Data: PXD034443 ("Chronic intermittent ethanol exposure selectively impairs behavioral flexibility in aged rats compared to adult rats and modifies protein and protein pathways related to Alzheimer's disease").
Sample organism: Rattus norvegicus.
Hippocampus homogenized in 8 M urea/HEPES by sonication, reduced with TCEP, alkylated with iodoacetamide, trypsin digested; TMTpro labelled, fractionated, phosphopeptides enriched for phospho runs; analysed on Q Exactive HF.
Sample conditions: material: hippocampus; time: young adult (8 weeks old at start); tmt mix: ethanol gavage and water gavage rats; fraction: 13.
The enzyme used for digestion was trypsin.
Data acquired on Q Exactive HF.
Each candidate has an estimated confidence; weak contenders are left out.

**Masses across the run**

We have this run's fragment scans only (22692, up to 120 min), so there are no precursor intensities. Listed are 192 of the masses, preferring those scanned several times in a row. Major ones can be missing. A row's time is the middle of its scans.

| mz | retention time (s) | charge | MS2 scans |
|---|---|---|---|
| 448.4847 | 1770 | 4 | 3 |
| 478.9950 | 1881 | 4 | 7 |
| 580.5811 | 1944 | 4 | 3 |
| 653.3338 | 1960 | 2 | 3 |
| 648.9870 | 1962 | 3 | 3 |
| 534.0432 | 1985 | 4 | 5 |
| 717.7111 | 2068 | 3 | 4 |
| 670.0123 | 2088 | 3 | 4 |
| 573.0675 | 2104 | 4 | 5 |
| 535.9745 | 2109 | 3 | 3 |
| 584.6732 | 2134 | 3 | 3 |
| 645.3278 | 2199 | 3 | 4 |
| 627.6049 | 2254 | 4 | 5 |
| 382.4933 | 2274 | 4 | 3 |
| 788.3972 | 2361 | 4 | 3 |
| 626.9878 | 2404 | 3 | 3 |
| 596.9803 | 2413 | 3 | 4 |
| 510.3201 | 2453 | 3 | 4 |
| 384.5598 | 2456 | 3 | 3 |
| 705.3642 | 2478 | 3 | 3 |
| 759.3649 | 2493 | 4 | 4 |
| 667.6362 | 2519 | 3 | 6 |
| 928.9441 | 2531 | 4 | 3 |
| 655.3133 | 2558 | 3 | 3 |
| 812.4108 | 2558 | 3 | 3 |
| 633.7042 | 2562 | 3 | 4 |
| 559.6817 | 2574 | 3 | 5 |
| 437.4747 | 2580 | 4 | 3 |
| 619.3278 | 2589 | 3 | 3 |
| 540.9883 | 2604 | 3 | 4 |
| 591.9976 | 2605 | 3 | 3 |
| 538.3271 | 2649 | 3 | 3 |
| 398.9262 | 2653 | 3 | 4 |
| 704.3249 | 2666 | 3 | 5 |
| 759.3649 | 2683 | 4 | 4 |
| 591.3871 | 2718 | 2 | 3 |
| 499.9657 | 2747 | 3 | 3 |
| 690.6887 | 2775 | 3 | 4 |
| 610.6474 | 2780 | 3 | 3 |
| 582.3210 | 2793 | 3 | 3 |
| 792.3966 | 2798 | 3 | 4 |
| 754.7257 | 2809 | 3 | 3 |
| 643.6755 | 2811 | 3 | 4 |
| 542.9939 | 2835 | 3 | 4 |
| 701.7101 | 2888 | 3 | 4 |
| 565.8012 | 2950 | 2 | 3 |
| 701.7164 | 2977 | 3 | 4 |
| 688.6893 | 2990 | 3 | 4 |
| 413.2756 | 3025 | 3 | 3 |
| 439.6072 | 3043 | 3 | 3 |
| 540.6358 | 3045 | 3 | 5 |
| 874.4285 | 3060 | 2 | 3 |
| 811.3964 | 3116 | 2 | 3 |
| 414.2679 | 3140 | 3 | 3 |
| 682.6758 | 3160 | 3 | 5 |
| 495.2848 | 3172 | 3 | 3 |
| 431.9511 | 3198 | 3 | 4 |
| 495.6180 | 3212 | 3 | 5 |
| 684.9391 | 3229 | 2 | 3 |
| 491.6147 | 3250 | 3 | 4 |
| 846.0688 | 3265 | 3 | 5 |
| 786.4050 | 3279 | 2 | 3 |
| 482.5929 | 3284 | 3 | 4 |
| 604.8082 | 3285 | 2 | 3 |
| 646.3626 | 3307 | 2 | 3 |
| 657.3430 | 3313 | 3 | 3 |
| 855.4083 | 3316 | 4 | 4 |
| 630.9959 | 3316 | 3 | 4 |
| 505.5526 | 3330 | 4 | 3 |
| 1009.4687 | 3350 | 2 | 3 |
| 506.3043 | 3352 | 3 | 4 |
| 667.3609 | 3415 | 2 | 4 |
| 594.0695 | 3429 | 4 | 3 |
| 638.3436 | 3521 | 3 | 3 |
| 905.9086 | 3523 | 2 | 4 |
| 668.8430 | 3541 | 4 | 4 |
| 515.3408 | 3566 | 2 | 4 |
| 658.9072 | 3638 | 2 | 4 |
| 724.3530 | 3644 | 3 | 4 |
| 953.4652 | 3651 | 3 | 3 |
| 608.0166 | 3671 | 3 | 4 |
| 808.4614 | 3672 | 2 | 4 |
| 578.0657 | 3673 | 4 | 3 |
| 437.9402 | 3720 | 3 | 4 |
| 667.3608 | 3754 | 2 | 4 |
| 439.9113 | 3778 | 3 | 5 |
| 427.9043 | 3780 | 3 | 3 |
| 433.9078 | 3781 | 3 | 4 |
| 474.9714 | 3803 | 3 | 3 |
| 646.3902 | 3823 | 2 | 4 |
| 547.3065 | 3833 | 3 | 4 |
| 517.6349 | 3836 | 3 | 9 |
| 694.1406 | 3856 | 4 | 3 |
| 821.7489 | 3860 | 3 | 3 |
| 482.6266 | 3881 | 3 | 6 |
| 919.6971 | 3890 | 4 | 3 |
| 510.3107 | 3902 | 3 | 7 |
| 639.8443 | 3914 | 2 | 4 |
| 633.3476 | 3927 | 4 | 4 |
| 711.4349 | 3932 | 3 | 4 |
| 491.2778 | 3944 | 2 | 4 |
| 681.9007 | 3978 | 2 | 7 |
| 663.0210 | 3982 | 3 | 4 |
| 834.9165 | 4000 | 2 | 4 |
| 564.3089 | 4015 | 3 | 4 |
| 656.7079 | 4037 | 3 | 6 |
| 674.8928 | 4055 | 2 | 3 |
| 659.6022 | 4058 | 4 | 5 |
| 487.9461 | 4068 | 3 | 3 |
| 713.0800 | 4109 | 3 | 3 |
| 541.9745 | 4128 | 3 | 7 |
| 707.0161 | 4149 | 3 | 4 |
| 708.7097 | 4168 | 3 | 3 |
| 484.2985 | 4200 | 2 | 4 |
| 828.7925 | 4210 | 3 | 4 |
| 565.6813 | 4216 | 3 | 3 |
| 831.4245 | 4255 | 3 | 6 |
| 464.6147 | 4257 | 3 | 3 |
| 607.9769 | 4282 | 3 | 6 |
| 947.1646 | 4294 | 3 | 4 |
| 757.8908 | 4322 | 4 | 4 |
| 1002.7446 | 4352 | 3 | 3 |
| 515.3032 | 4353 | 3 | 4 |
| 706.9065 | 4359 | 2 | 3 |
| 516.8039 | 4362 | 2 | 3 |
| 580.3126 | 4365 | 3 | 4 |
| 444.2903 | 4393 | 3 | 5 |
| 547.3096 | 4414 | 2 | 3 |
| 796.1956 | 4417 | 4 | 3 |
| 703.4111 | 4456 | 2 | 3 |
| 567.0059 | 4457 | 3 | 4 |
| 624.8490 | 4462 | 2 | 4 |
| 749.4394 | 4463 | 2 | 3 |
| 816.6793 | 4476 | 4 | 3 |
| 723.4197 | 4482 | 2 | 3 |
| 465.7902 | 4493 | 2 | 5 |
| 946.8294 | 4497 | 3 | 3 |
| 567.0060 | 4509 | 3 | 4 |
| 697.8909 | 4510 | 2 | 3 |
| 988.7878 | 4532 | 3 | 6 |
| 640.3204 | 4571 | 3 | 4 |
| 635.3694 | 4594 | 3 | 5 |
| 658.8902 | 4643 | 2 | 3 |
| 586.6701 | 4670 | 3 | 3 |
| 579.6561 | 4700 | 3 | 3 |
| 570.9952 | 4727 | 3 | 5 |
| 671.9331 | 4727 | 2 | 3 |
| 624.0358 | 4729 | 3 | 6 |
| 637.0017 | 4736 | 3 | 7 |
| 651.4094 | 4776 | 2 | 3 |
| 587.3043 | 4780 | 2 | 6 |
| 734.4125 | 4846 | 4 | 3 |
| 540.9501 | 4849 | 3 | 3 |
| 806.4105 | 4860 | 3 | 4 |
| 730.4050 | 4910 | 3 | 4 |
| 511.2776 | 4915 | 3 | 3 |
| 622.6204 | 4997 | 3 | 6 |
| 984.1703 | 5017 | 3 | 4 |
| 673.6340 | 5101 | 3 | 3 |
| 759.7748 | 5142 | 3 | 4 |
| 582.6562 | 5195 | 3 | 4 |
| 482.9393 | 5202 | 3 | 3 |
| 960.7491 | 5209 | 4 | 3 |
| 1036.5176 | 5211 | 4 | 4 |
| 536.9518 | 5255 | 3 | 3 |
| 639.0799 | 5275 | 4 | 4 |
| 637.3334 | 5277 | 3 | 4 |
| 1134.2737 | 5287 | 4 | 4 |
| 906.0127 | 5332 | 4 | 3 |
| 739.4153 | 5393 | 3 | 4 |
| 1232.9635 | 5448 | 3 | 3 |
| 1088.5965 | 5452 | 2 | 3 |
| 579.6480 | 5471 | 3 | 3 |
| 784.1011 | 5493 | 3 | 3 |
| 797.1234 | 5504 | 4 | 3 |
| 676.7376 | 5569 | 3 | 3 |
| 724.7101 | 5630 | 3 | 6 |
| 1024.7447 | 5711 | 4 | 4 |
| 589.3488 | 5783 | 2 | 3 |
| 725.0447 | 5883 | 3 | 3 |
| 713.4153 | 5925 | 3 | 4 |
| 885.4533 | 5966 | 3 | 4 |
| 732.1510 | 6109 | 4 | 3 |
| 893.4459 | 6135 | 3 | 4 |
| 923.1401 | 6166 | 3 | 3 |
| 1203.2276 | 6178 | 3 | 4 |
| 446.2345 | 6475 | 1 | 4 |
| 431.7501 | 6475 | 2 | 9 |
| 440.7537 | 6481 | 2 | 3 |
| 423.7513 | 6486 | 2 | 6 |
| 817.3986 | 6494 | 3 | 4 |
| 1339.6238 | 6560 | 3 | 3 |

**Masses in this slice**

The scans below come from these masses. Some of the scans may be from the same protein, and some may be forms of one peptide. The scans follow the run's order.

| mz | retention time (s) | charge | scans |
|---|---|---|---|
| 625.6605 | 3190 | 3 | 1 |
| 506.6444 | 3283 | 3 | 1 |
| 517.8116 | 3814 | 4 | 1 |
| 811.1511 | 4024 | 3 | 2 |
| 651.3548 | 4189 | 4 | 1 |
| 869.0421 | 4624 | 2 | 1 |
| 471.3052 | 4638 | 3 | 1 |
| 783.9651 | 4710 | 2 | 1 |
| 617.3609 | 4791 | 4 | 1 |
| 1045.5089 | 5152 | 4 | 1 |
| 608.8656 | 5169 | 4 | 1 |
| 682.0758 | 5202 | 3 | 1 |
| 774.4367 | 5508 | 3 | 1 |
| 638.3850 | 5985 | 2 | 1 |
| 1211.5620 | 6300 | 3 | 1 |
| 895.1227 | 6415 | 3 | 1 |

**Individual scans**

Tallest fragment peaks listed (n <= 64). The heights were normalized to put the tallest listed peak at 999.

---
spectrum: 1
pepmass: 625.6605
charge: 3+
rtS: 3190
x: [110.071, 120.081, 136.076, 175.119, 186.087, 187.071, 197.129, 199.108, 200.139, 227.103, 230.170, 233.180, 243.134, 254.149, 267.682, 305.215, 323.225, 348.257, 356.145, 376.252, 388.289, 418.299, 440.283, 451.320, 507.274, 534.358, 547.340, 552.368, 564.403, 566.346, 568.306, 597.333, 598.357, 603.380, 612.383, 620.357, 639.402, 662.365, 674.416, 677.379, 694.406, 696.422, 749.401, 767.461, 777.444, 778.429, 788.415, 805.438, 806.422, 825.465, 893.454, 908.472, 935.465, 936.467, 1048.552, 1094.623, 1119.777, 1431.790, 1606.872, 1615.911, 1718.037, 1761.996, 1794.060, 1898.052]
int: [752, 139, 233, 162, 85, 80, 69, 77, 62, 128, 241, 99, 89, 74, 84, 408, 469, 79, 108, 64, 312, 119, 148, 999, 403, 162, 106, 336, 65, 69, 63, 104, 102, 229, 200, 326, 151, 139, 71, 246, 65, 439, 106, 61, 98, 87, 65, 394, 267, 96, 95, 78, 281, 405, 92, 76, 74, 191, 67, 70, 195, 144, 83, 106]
Peak labels: 451.320 [y1 +K(tmtpro)]; 598.357 [y2 +M(ox)]; 507.274 [b2 +(tmtpro)-SD]; 620.357 [b3 +L]; 677.379 [b4 +G]; 805.438 [b5 +Q]; 534.358 [y2-CH4SO]; 778.429 [y4-CH4SO]; 893.454 [y5-CH4SO]; 788.415 [b5-NH3]; 777.444 [a5]; 305.215 [tag ion]
Putative peptide: (tmtpro)-SDLGQLDDEM(ox)K(tmtpro)
Reliability: 99%
Not ruled out: nothing close
Likely interfering peptide: (tmtpro)-LEDSGELEGSTK(tmtpro)/3 at m/z 625.01, with 547.340 [b2]; 552.368 [y2]; 639.402 [y3]; 662.365 [b3]; 696.422 [y4]; 749.401 [b4]; 806.422 [b5]; 825.465 [y5]; 935.465 [b6]; 1048.552 [b7]

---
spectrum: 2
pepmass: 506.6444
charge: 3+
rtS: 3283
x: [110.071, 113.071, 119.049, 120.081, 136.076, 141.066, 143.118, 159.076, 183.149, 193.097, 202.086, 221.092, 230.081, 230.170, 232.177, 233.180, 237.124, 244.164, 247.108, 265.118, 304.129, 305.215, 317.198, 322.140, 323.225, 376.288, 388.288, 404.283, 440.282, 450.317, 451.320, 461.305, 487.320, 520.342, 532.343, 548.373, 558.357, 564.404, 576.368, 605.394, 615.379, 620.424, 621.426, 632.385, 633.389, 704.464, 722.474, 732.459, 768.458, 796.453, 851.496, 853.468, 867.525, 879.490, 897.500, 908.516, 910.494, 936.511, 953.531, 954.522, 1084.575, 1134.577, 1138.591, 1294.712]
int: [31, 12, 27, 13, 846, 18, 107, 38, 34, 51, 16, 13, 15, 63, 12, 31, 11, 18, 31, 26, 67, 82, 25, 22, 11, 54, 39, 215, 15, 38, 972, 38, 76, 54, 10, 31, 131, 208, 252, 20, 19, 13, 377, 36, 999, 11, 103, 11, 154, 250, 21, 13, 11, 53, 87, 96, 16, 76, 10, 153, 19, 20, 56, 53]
Peak labels: 451.320 [y1 +K(tmtpro)]; 564.404 [y2 +I]; 621.426 [y3 +G]; 722.474 [y4 +T]; 404.283 [b1 +(tmtpro)-V]; 576.368 [b3 +TA]; 633.389 [b4 +G]; 796.453 [b5 +Y]; 897.500 [b6 +T]; 954.522 [b7 +G]; 704.464 [y4-H2O]; 867.525 [y5-H2O]; 487.320 [b2-H2O]; 558.357 [b3-H2O]; 615.379 [b4-H2O]; 879.490 [b6-H2O]; 936.511 [b7-H2O]; 376.288 [a1]; 548.373 [a3]; 605.394 [a4]; 768.458 [a5]; 141.066 [int(TG-H2O)]; 159.076 [int(TG)]; 193.097 [int(GY-CO)]; 221.092 [int(GY)]; 237.124 [int(YT-CO)]; 247.108 [int(YT-H2O)]; 265.118 [int(YT)]; 304.129 [int(GYT-H2O)]; 322.140 [int(GYT)]; 136.076 [immonium Y]; 305.215 [tag ion]
Putative peptide: (tmtpro)-VTAGYTGIK(tmtpro)
Reliability: 99%
Not ruled out: nothing close

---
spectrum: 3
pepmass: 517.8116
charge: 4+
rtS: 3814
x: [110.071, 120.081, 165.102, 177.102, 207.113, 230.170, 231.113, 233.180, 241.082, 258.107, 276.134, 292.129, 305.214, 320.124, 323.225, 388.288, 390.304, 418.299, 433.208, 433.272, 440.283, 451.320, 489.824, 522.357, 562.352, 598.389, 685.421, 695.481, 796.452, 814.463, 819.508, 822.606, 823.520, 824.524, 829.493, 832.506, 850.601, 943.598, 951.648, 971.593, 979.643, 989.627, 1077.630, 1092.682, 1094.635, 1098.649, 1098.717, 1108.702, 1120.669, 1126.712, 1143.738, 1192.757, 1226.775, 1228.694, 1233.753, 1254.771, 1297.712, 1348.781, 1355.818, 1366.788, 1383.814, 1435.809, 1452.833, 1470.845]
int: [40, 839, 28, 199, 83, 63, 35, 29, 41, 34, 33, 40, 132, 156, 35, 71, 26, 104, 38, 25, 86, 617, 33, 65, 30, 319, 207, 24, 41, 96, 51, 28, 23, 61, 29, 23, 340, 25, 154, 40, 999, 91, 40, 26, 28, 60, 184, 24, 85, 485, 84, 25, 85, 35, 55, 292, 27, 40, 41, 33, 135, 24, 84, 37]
Peak labels: 451.320 [y1 +K(tmtpro)]; 598.389 [y2 +F]; 685.421 [y3 +S]; 814.463 [y4 +E]; 418.299 [b1 +(tmtpro)-L]; 850.601 [b2 +K(tmtpro)]; 979.643 [b3 +E]; 1126.712 [b4 +F]; 1254.771 [b5 +Q]; 1383.814 [b6 +E]; 1470.845 [b7 +S]; 796.452 [y4-H2O]; 1108.702 [b4-H2O]; 1366.788 [b6-NH3]; 1452.833 [b7-H2O]; 390.304 [a1]; 822.606 [a2]; 951.648 [a3]; 1098.717 [a4]; 1226.775 [a5]; 1355.818 [a6]; 258.107 [int(QE)]; 276.134 [int(FQ)]; 562.352 [int(K(tmtpro)E)]; 120.081 [immonium F]; 305.214 [tag ion]
Putative peptide: (tmtpro)-LK(tmtpro)EFQESFK(tmtpro)
Reliability: 99%
Not ruled out: nothing close

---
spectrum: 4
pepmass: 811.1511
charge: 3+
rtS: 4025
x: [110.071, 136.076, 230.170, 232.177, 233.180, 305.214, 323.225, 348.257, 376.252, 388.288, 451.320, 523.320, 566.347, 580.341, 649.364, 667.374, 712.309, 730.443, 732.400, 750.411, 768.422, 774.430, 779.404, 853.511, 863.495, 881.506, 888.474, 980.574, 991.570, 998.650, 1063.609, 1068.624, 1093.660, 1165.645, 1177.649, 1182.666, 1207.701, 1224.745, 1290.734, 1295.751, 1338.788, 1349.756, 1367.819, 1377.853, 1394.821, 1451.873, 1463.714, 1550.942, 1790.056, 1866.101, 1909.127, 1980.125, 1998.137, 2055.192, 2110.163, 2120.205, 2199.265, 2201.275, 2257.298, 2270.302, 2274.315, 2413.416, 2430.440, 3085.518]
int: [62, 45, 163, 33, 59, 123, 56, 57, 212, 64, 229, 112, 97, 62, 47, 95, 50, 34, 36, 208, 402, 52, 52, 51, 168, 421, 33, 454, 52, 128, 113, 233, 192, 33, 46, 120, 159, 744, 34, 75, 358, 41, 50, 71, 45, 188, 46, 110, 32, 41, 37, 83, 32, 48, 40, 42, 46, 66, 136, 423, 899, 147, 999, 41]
Peak labels: 451.320 [y1 +K(tmtpro)]; 566.347 [y2 +D]; 998.650 [y3 +K(tmtpro)]; 1224.745 [y5 +PE]; 1338.788 [y6 +N]; 1451.873 [y7 +I]; 1550.942 [y8 +V]; 1909.127 [y12]; 376.252 [b1 +(tmtpro)-A]; 523.320 [b2 +F]; 580.341 [b3 +G]; 667.374 [b4 +S]; 768.422 [b5 +T]; 881.506 [b6 +I]; 980.574 [b7 +V]; 1093.660 [b8 +I]; 1207.701 [b9 +N]; 1866.101 [b12 +PEK(tmtpro)]; 649.364 [b4-H2O]; 750.411 [b5-H2O]; 863.495 [b6-H2O]; 348.257 [a1]; 853.511 [a6]; 774.430 [int(PEK(tmtpro)D)]; 305.214 [tag ion]
Putative peptide: (tmtpro)-AFGSTIVINPEK(tmtpro)DK(tmtpro)
Reliability: 99%
Not ruled out: nothing close

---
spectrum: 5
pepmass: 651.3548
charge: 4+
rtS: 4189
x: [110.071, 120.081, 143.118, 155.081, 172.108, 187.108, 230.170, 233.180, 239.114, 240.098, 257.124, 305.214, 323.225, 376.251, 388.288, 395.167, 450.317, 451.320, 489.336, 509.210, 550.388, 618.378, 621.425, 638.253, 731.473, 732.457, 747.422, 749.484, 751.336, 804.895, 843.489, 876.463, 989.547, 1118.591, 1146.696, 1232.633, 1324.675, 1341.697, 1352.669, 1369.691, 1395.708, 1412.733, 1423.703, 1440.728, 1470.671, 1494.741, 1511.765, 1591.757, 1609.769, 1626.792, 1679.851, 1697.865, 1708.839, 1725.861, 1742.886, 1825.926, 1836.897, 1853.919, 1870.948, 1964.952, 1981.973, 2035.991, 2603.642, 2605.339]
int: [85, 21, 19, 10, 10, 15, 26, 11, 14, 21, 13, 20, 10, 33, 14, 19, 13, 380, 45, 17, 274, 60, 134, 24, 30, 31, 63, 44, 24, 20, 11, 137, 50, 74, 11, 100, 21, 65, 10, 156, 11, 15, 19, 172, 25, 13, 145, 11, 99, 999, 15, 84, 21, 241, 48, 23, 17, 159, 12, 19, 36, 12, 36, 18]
Peak labels: 451.320 [y1 +K(tmtpro)]; 550.388 [y2 +V]; 621.425 [y3 +A]; 749.484 [y4 +Q]; 376.251 [b1 +(tmtpro)-A]; 489.336 [b2 +L]; 618.378 [b3 +E]; 747.422 [b4 +E]; 876.463 [b5 +E]; 989.547 [b6 +I]; 1118.591 [b7 +E]; 1232.633 [b8 +N]; 1369.691 [b9 +H]; 1440.728 [b10 +A]; 1511.765 [b11 +A]; 1626.792 [b12 +D]; 1725.861 [b13 +V]; 1853.919 [b14 +Q]; 1981.973 [b15 +Q]; 731.473 [y4-H2O]; 732.457 [y4-NH3]; 1352.669 [b9-NH3]; 1423.703 [b10-NH3]; 1494.741 [b11-NH3]; 1609.769 [b12-NH3]; 804.895 [b12-H2O(2+)]; 1708.839 [b13-NH3]; 1836.897 [b14-NH3]; 1964.952 [b15-NH3]; 2035.991 [b16-NH3]; 1341.697 [a9]; 1412.733 [a10]; 1697.865 [a13]; 1825.926 [a14]; 257.124 [int(QQ)]; 395.167 [int(HAAD)]; 110.071 [immonium H]; 305.214 [tag ion]
Putative peptide: (tmtpro)-ALEEEIENHAADVQQAVK(tmtpro)
Reliability: 99%
Not ruled out: nothing close

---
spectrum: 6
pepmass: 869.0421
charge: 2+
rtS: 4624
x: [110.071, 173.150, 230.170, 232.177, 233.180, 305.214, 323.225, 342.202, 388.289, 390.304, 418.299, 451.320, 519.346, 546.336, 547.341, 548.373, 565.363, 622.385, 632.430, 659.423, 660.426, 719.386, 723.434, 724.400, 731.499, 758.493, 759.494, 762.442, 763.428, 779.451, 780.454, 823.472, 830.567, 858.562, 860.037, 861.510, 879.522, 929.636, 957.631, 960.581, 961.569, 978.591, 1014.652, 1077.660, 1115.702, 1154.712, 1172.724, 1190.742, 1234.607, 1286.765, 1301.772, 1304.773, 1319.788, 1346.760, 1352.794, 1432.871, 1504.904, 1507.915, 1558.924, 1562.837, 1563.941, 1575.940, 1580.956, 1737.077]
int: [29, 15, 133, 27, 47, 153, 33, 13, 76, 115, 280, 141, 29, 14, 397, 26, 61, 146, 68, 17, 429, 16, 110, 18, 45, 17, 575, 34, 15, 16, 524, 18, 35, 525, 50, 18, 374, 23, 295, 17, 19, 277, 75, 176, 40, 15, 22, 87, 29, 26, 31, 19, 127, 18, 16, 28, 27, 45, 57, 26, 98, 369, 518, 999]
Peak labels: 451.320 [y1 +K(tmtpro)]; 565.363 [y2 +N]; 622.385 [y3 +G]; 723.434 [y4 +T]; 780.454 [y5 +G]; 879.522 [y6 +V]; 978.591 [y7 +V]; 1077.660 [y8 +V]; 1190.742 [y9 +I]; 1319.788 [y10 +E]; 418.299 [b1 +(tmtpro)-I]; 547.341 [b2 +E]; 660.426 [b3 +I]; 759.494 [b4 +V]; 858.562 [b5 +V]; 957.631 [b6 +V]; 1014.652 [b7 +G]; 1115.702 [b8 +T]; 1172.724 [b9 +G]; 1286.765 [b10 +N]; 762.442 [y5-H2O]; 763.428 [y5-NH3]; 861.510 [y6-H2O]; 960.581 [y7-H2O]; 961.569 [y7-NH3]; 1301.772 [y10-H2O]; 1154.712 [b9-H2O]; 390.304 [a1]; 519.346 [a2]; 632.430 [a3]; 731.499 [a4]; 830.567 [a5]; 929.636 [a6]; 860.037 [p-H2O(2+)]; 1737.077 [p]; 342.202 [int(EIV)]; 305.214 [tag ion]
Putative peptide: (tmtpro)-IEIVVVGTGNK(tmtpro)
Reliability: 99%
Not ruled out: nothing close

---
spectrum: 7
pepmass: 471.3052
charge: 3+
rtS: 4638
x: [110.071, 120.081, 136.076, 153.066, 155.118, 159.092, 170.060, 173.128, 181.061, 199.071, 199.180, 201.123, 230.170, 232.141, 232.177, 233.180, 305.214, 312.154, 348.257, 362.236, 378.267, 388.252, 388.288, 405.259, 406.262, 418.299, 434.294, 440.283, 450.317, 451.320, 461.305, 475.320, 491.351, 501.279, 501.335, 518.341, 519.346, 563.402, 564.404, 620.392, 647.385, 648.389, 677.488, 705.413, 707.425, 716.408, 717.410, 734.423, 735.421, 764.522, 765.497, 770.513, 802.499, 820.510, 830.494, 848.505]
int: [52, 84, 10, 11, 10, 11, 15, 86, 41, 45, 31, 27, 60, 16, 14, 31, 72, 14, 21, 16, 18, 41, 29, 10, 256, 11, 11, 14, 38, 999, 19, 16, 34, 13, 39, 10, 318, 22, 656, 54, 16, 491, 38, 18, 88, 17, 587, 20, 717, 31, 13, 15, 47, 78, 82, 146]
Peak labels: 451.320 [y1 +K(tmtpro)]; 564.404 [y2 +L]; 677.488 [y3 +L]; 764.522 [y4 +S]; 406.262 [b1 +(tmtpro)-T]; 519.346 [b2 +L]; 648.389 [b3 +E]; 735.421 [b4 +S]; 848.505 [b5 +L]; 434.294 [y1-NH3]; 501.335 [b2-H2O]; 717.410 [b4-H2O]; 830.494 [b5-H2O]; 378.267 [a1]; 491.351 [a2]; 620.392 [a3]; 707.425 [a4]; 820.510 [a5]; 173.128 [int(SL-CO)]; 201.123 [int(SL)]; 305.214 [tag ion]
Putative peptide: (tmtpro)-TLESLLK(tmtpro)
Reliability: 90%
Not ruled out: nothing close

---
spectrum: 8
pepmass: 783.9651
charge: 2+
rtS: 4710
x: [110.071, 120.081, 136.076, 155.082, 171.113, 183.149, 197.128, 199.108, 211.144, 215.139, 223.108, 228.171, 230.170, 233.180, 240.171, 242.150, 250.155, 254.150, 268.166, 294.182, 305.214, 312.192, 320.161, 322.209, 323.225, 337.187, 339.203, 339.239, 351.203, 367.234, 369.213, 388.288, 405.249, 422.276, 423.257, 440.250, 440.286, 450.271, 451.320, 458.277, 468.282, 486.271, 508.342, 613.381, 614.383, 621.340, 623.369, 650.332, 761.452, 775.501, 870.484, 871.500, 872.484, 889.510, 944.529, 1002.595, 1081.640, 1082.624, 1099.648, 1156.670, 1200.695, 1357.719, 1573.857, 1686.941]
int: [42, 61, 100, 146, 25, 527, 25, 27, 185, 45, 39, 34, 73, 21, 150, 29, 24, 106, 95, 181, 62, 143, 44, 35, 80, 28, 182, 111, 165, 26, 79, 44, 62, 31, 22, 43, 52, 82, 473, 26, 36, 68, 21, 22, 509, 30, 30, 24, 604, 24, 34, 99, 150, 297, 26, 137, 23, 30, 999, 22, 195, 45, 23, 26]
Peak labels: 451.320 [y1 +K(tmtpro)]; 614.383 [y2 +Y]; 761.452 [y3 +F]; 889.510 [y4 +Q]; 1002.595 [y5 +L]; 1099.648 [y6 +P]; 1200.695 [y7 +T]; 254.150 [b3 +VGP]; 367.234 [b4 +I]; 468.282 [b5 +T]; 871.500 [y4-H2O]; 872.484 [y4-NH3]; 1082.624 [y6-NH3]; 450.271 [b5-H2O]; 339.239 [a4]; 440.286 [a5]; 155.082 [int(GP)]; 171.113 [int(TP-CO)]; 183.149 [int(PI-CO)]; 197.128 [int(IT-H2O)]; 199.108 [int(TP)]; 211.144 [int(PI)]; 215.139 [int(IT)]; 242.150 [int(LQ)]; 268.166 [int(GPI)]; 294.182 [int(PIT-H2O)]; 312.192 [int(PIT)]; 339.203 [int(PLQ)]; 369.213 [int(GPIT)]; 440.250 [int(TPLQ)]; 486.271 [int(PLQF)]; 120.081 [immonium F]; 136.076 [immonium Y]; 305.214 [tag ion]
Putative peptide: VGPITPLQFYK(tmtpro)
Reliability: 99%
Not ruled out: nothing close

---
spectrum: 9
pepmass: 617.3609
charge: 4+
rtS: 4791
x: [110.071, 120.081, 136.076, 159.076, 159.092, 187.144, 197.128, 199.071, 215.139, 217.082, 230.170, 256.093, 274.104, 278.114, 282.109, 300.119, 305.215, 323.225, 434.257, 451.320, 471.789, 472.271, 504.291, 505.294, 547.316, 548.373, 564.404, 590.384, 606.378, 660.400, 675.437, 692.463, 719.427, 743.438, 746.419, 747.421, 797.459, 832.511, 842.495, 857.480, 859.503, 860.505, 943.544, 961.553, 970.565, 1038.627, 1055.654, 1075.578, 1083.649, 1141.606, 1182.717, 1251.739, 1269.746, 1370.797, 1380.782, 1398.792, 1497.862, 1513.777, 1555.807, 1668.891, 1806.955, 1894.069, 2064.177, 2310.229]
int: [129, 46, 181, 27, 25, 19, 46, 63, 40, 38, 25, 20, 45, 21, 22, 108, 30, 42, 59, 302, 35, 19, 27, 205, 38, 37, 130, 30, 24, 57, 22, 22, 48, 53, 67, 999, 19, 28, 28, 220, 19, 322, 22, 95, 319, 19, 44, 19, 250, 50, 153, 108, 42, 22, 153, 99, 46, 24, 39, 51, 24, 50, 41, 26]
Peak labels: 451.320 [y1 +K(tmtpro)]; 564.404 [y2 +L]; 692.463 [y3 +Q]; 606.378 [b3 +(tmtpro)-TLS]; 743.438 [b4 +H]; 857.480 [b5 +N]; 970.565 [b6 +L]; 1083.649 [b7 +L]; 1182.717 [b8 +V]; 1269.746 [b9 +S]; 1398.792 [b10 +E]; 1497.862 [b11 +V]; 675.437 [y3-NH3]; 1251.739 [b9-H2O]; 1380.782 [b10-H2O]; 1055.654 [a7]; 1370.797 [a10]; 199.071 [int(SE-H2O)]; 217.082 [int(SE)]; 278.114 [int(YN)]; 110.071 [immonium H]; 136.076 [immonium Y]; 305.215 [tag ion]
Putative peptide: (tmtpro)-TLSHNLLVSEVYNQLK(tmtpro)
Reliability: 99%
Not ruled out: nothing close

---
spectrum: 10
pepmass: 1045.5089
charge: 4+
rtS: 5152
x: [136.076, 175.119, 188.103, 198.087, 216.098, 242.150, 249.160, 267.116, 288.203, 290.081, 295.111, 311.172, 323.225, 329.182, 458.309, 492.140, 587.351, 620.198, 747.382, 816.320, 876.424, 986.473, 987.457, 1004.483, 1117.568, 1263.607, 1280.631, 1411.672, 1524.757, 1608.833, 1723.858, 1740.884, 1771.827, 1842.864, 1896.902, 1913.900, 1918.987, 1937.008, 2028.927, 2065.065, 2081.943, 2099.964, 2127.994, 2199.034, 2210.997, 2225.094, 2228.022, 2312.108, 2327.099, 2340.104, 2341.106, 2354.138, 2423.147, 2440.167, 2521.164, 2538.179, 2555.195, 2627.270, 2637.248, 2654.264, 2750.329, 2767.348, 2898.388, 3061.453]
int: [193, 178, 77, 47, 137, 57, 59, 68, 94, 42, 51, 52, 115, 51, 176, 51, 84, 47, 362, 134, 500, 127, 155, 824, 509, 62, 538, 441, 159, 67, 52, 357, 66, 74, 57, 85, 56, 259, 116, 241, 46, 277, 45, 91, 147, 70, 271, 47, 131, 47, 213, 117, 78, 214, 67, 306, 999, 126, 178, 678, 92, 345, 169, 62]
Peak labels: 175.119 [y1 +R]; 288.203 [y2 +I]; 458.309 [y4 +GL]; 587.351 [y5 +E]; 747.382 [y6 +C(cam)]; 876.424 [y7 +E]; 1004.483 [y8 +Q]; 1117.568 [y9 +I]; 1280.631 [y10 +Y]; 1411.672 [y11 +M]; 1524.757 [y12 +I]; 1740.884 [b14]; 1937.008 [b16 +PV]; 2065.065 [b17 +Q]; 2225.094 [b18 +C(cam)]; 2354.138 [b19 +E]; 986.473 [y8-H2O]; 987.457 [y8-NH3]; 1263.607 [y10-NH3]; 1723.858 [b14-NH3]; 1918.987 [b16-H2O]; 2423.147 [b20-H2O]; 2538.179 [b21-H2O]; 2637.248 [b22-H2O]; 2750.329 [b23-H2O]; 242.150 [int(LQ)]; 267.116 [int(MY-CO)]; 290.081 [int(C(cam)E)]; 295.111 [int(MY)]; 492.140 [int(C(cam)ESD)]; 136.076 [immonium Y]
Putative peptide: (tmtpro)-NTLQADAAHLESGQPVQC(cam)ESDVIMYIQEC(cam)EGLIR
Reliability: 90%
Not ruled out: nothing close

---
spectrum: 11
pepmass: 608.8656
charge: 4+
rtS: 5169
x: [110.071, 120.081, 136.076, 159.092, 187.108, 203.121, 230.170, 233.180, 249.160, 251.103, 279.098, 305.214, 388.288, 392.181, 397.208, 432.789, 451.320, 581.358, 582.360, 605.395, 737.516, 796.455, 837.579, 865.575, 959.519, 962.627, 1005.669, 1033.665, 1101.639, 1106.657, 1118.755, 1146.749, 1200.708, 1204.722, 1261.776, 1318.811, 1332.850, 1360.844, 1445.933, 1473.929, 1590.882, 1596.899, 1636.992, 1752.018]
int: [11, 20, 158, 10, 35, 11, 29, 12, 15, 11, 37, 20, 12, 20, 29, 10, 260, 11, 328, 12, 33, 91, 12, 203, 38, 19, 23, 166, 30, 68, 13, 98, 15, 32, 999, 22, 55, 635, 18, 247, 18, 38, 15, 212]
Peak labels: 451.320 [y1 +K(tmtpro)]; 582.360 [y2 +M]; 796.455 [y4 +DV]; 959.519 [y5 +Y]; 737.516 [b1 +(tmtpro)-K(tmtpro)]; 865.575 [b2 +Q]; 962.627 [b3 +P]; 1033.665 [b4 +A]; 1146.749 [b5 +L]; 1261.776 [b6 +D]; 1360.844 [b7 +V]; 1473.929 [b8 +L]; 1636.992 [b9 +Y]; 1752.018 [b10 +D]; 837.579 [a2]; 1005.669 [a4]; 1118.755 [a5]; 1332.850 [a7]; 1445.933 [a8]; 251.103 [int(YD-CO)]; 279.098 [int(YD)]; 392.181 [int(LYD)]; 397.208 [int(PALD)]; 136.076 [immonium Y]; 305.214 [tag ion]
Putative peptide: (tmtpro)-K(tmtpro)QPALDVLYDVMK(tmtpro)
Reliability: 99%
Not ruled out: nothing close

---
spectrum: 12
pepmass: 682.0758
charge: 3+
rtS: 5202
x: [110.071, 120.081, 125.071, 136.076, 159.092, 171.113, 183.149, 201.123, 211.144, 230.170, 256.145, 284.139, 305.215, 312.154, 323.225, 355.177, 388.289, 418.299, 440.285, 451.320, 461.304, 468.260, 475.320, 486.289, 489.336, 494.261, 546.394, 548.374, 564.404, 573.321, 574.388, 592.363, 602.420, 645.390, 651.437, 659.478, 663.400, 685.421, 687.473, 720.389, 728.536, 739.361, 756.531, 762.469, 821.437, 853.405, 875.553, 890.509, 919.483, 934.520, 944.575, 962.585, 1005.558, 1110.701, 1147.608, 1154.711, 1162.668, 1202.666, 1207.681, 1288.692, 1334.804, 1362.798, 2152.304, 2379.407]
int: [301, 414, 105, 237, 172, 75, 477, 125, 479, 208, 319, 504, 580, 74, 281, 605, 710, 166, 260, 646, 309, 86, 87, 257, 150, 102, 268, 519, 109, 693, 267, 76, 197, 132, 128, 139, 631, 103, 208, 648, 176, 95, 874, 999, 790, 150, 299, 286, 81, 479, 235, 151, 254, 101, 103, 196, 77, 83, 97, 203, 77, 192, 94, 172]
Peak labels: 451.320 [y1 +K(tmtpro)]; 548.374 [y2 +P]; 1154.711 [y8]; 418.299 [b1 +(tmtpro)-L]; 489.336 [b2 +A]; 602.420 [b3 +L]; 890.509 [b5 +C(cam)Q]; 305.215 [tag ion]
Putative peptide: (tmtpro)-LALC(cam)QPPGLELPK(tmtpro)
Reliability: 90%
Not ruled out: nothing close

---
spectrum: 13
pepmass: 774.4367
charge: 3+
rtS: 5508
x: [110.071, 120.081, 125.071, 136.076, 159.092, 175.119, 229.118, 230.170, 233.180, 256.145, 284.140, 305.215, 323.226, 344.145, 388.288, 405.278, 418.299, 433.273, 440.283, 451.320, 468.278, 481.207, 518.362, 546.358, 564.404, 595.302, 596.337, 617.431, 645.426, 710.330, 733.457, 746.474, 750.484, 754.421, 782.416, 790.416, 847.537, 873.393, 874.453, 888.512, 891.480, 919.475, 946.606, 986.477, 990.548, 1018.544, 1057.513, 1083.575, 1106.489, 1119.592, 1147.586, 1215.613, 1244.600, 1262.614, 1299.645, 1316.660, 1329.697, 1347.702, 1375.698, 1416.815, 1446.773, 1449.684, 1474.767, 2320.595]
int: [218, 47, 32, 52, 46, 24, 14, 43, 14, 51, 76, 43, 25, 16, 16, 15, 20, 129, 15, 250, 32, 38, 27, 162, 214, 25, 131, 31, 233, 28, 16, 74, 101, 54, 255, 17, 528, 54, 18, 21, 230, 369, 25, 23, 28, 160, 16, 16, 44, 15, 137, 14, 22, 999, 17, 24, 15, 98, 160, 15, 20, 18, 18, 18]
Peak labels: 451.320 [y1 +K(tmtpro)]; 564.404 [y2 +I]; 750.484 [y3 +W]; 847.537 [y4 +P]; 946.606 [y5 +V]; 468.278 [b1 +(tmtpro)-Y]; 596.337 [b2 +Q]; 782.416 [b3 +W]; 919.475 [b4 +H]; 1018.544 [b5 +V]; 1147.586 [b6 +E]; 1262.614 [b7 +D]; 1375.698 [b8 +L]; 1474.767 [b9 +V]; 733.457 [y3-NH3]; 1244.600 [b7-H2O]; 440.283 [a1]; 754.421 [a3]; 891.480 [a4]; 990.548 [a5]; 1119.592 [a6]; 1347.702 [a8]; 1446.773 [a9]; 229.118 [int(VE)]; 256.145 [int(PW-CO)]; 284.140 [int(PW)]; 344.145 [int(VED)]; 481.207 [int(HVED)]; 110.071 [immonium H]; 136.076 [immonium Y]; 159.092 [immonium W]; 305.215 [tag ion]
Putative peptide: (tmtpro)-YQWHVEDLVPWIK(tmtpro)
Reliability: 99%
Not ruled out: nothing close

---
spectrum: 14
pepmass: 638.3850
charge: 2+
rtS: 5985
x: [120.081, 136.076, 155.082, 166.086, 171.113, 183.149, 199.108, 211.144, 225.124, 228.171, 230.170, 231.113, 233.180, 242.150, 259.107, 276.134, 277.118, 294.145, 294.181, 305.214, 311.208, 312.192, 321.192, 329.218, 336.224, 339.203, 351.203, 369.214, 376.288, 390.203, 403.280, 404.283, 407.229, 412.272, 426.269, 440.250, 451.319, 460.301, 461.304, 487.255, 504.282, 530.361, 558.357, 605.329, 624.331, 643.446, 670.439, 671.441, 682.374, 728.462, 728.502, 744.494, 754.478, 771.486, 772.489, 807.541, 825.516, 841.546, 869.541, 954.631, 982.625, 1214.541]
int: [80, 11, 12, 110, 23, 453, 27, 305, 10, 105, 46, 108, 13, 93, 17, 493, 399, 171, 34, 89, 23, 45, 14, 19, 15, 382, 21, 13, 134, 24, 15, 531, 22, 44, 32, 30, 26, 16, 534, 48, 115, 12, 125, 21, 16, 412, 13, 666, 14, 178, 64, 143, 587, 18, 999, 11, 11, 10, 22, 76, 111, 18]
Peak labels: 166.086 [y1 +F]; 294.145 [y2 +Q]; 407.229 [y3 +L]; 504.282 [y4 +P]; 605.329 [y5 +T]; 404.283 [b1 +(tmtpro)-V]; 461.304 [b2 +G]; 558.357 [b3 +P]; 671.441 [b4 +I]; 772.489 [b5 +T]; 869.541 [b6 +P]; 982.625 [b7 +L]; 276.134 [y2-H2O]; 277.118 [y2-NH3]; 390.203 [y3-NH3]; 487.255 [y4-NH3]; 754.478 [b5-H2O]; 376.288 [a1]; 530.361 [a3]; 643.446 [a4]; 744.494 [a5]; 841.546 [a6]; 954.631 [a7]; 155.082 [int(GP)]; 171.113 [int(TP-CO)]; 183.149 [int(PI-CO)]; 199.108 [int(TP)]; 211.144 [int(PI)]; 242.150 [int(LQ)]; 294.181 [int(PIT-H2O)]; 312.192 [int(PIT)]; 339.203 [int(PLQ)]; 369.214 [int(GPIT)]; 440.250 [int(TPLQ)]; 120.081 [immonium F]; 305.214 [tag ion]
Putative peptide: (tmtpro)-VGPITPLQF
Reliability: 99%
Not ruled out: nothing close

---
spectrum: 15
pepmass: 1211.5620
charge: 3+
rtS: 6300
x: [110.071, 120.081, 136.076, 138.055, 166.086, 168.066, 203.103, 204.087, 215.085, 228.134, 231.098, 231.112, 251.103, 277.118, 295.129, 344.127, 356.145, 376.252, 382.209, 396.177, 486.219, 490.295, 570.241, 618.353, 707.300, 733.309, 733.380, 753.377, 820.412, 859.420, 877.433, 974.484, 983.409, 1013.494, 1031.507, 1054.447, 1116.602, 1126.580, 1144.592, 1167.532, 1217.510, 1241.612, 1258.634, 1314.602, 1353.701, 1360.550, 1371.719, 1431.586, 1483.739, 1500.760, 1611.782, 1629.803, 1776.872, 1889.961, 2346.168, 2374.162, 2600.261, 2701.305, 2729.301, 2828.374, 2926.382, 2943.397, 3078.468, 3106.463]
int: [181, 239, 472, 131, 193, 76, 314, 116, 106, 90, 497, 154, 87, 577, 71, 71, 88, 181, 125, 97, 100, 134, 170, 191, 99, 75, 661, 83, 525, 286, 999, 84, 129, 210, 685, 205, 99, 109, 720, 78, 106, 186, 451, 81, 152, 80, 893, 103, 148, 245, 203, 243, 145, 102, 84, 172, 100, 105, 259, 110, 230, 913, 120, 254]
Peak labels: 166.086 [y1 +F]; 295.129 [y2 +E]; 396.177 [y3 +T]; 376.252 [b1 +(tmtpro)-A]; 490.295 [b2 +N]; 618.353 [b3 +Q]; 733.380 [b4 +D]; 820.412 [b5 +S]; 877.433 [b6 +G]; 974.484 [b7 +P]; 1031.507 [b8 +G]; 1144.592 [b9 +L]; 1258.634 [b10 +N]; 1371.719 [b11 +L]; 1500.760 [b12 +E]; 1629.803 [b13 +E]; 1776.872 [b14 +F]; 1889.961 [b15 +I]; 2374.162 [b19]; 2600.261 [b21 +PE]; 2729.301 [b22 +E]; 2828.374 [b23 +V]; 2943.397 [b24 +D]; 3106.463 [b25 +Y]; 277.118 [y2-H2O]; 859.420 [b6-H2O]; 1013.494 [b8-H2O]; 1126.580 [b9-H2O]; 1241.612 [b10-NH3]; 1353.701 [b11-H2O]; 1483.739 [b12-NH3]; 1611.782 [b13-H2O]; 2926.382 [b24-NH3]; 1116.602 [a9]; 2346.168 [a19]; 2701.305 [a22]; 3078.468 [a25]; 203.103 [int(TE-CO)]; 228.134 [int(LN)]; 231.098 [int(TE)]; 356.145 [int(PEE)]; 382.209 [int(PGLN)]; 486.219 [int(NLEE)]; 570.241 [int(PEEVD)]; 733.309 [int(PEEVDY)]; 110.071 [immonium H]; 120.081 [immonium F]; 136.076 [immonium Y]
Putative peptide: (tmtpro)-ANQDSGPGLNLEEFIAFEHPEEVDYMTEF
Reliability: 99%
Not ruled out: nothing close

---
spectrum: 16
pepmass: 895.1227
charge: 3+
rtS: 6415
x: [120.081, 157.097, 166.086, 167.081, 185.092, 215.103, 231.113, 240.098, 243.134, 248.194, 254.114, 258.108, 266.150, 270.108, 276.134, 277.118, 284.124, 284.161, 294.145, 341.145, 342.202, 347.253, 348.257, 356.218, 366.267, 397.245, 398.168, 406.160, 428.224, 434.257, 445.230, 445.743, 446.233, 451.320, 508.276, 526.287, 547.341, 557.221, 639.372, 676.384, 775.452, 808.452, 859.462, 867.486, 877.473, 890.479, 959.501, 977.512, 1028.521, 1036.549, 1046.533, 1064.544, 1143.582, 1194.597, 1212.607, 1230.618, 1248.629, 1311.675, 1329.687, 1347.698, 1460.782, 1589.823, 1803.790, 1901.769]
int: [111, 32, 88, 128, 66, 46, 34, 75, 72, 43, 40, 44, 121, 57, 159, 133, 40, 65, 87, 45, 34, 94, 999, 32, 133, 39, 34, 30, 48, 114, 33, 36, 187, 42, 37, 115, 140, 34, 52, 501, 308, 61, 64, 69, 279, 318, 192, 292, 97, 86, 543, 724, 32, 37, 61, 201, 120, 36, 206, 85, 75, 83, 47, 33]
Peak labels: 166.086 [y1 +F]; 294.145 [y2 +Q]; 434.257 [b1 +(tmtpro)-E]; 547.341 [b2 +I]; 676.384 [b3 +E]; 775.452 [b4 +V]; 890.479 [b5 +D]; 977.512 [b6 +S]; 1064.544 [b7 +S]; 1248.629 [b9 +PS]; 1347.698 [b10 +V]; 1460.782 [b11 +L]; 1589.823 [b12 +E]; 276.134 [y2-H2O]; 277.118 [y2-NH3]; 406.160 [y3-NH3]; 959.501 [b6-H2O]; 1046.533 [b7-H2O]; 1143.582 [b8-H2O]; 1230.618 [b9-H2O]; 1329.687 [b10-H2O]; 1036.549 [a7]; 157.097 [int(SP-CO)]; 167.081 [int(SP-H2O)]; 185.092 [int(SP)]; 215.103 [int(VD)]; 240.098 [int(EQ-H2O)]; 243.134 [int(IE)]; 258.108 [int(EQ)]; 266.150 [int(PSV-H2O)]; 284.161 [int(PSV)]; 342.202 [int(IEV)]; 356.218 [int(LEI)]; 397.245 [int(PSVL)]; 526.287 [int(PSVLE)]; 639.372 [int(PSVLEI)]; 120.081 [immonium F]
Putative peptide: (tmtpro)-EIEVDSSPSVLEILDTAGTEQF
Reliability: 99%
Not ruled out: nothing close

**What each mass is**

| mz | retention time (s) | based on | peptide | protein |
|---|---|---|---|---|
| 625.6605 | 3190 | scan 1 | (tmtpro)-SDLGQLDDEM(ox)K(tmtpro) | Macf1 |
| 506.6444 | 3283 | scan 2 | (tmtpro)-VTAGYTGIK(tmtpro) | Macf1 |
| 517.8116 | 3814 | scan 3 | (tmtpro)-LK(tmtpro)EFQESFK(tmtpro) | Macf1 |
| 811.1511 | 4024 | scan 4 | (tmtpro)-AFGSTIVINPEK(tmtpro)DK(tmtpro) | Cul4b |
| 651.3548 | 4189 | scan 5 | (tmtpro)-ALEEEIENHAADVQQAVK(tmtpro) | Macf1 |
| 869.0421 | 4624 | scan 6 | (tmtpro)-IEIVVVGTGNK(tmtpro) | Ndufaf3 |
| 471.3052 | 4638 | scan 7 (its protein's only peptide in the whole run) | (tmtpro)-TLESLLK(tmtpro) | Smpd1 (rests on one peptide) |
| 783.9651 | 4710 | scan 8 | VGPITPLQFYK(tmtpro) | Blmh |
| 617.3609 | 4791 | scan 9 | (tmtpro)-TLSHNLLVSEVYNQLK(tmtpro) | Cul4b |
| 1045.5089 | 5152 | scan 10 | (tmtpro)-NTLQADAAHLESGQPVQC(cam)ESDVIMYIQEC(cam)EGLIR | Macf1 |
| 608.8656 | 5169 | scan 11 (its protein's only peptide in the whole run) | (tmtpro)-K(tmtpro)QPALDVLYDVMK(tmtpro) | Eif3a (rests on one peptide) |
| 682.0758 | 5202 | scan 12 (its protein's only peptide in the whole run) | (tmtpro)-LALC(cam)QPPGLELPK(tmtpro) | Chd8 (rests on one peptide) |
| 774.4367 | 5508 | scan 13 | (tmtpro)-YQWHVEDLVPWIK(tmtpro) | Macf1 |
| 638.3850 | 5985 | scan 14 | (tmtpro)-VGPITPLQF | Blmh |
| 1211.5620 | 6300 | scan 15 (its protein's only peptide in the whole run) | (tmtpro)-ANQDSGPGLNLEEFIAFEHPEEVDYMTEF | Rcn2 (rests on one peptide) |
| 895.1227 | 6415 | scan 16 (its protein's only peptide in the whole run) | (tmtpro)-EIEVDSSPSVLEILDTAGTEQF | Rap2b (rests on one peptide) |

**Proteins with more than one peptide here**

- Scans 1, 2, 3, 5, 10 and 13: 6 peptides of Microtubule-actin cross-linking factor 1 (Macf1, D3ZHV2). These scans cover residues 207-215, 452-485, 2669-2679, 2846-2858, 2950-2958 and 3431-3448 of its 5430 residues.
- Scans 4 and 9: 2 peptides of Cullin-4B (Cul4b, A6JMK5). These scans cover residues 558-571 and 921-936 of its 971 residues.
- Scans 8 and 14: 2 peptides of Bleomycin hydrolase (Blmh, P70645). These scans cover residues 245-255 of its 454 residues.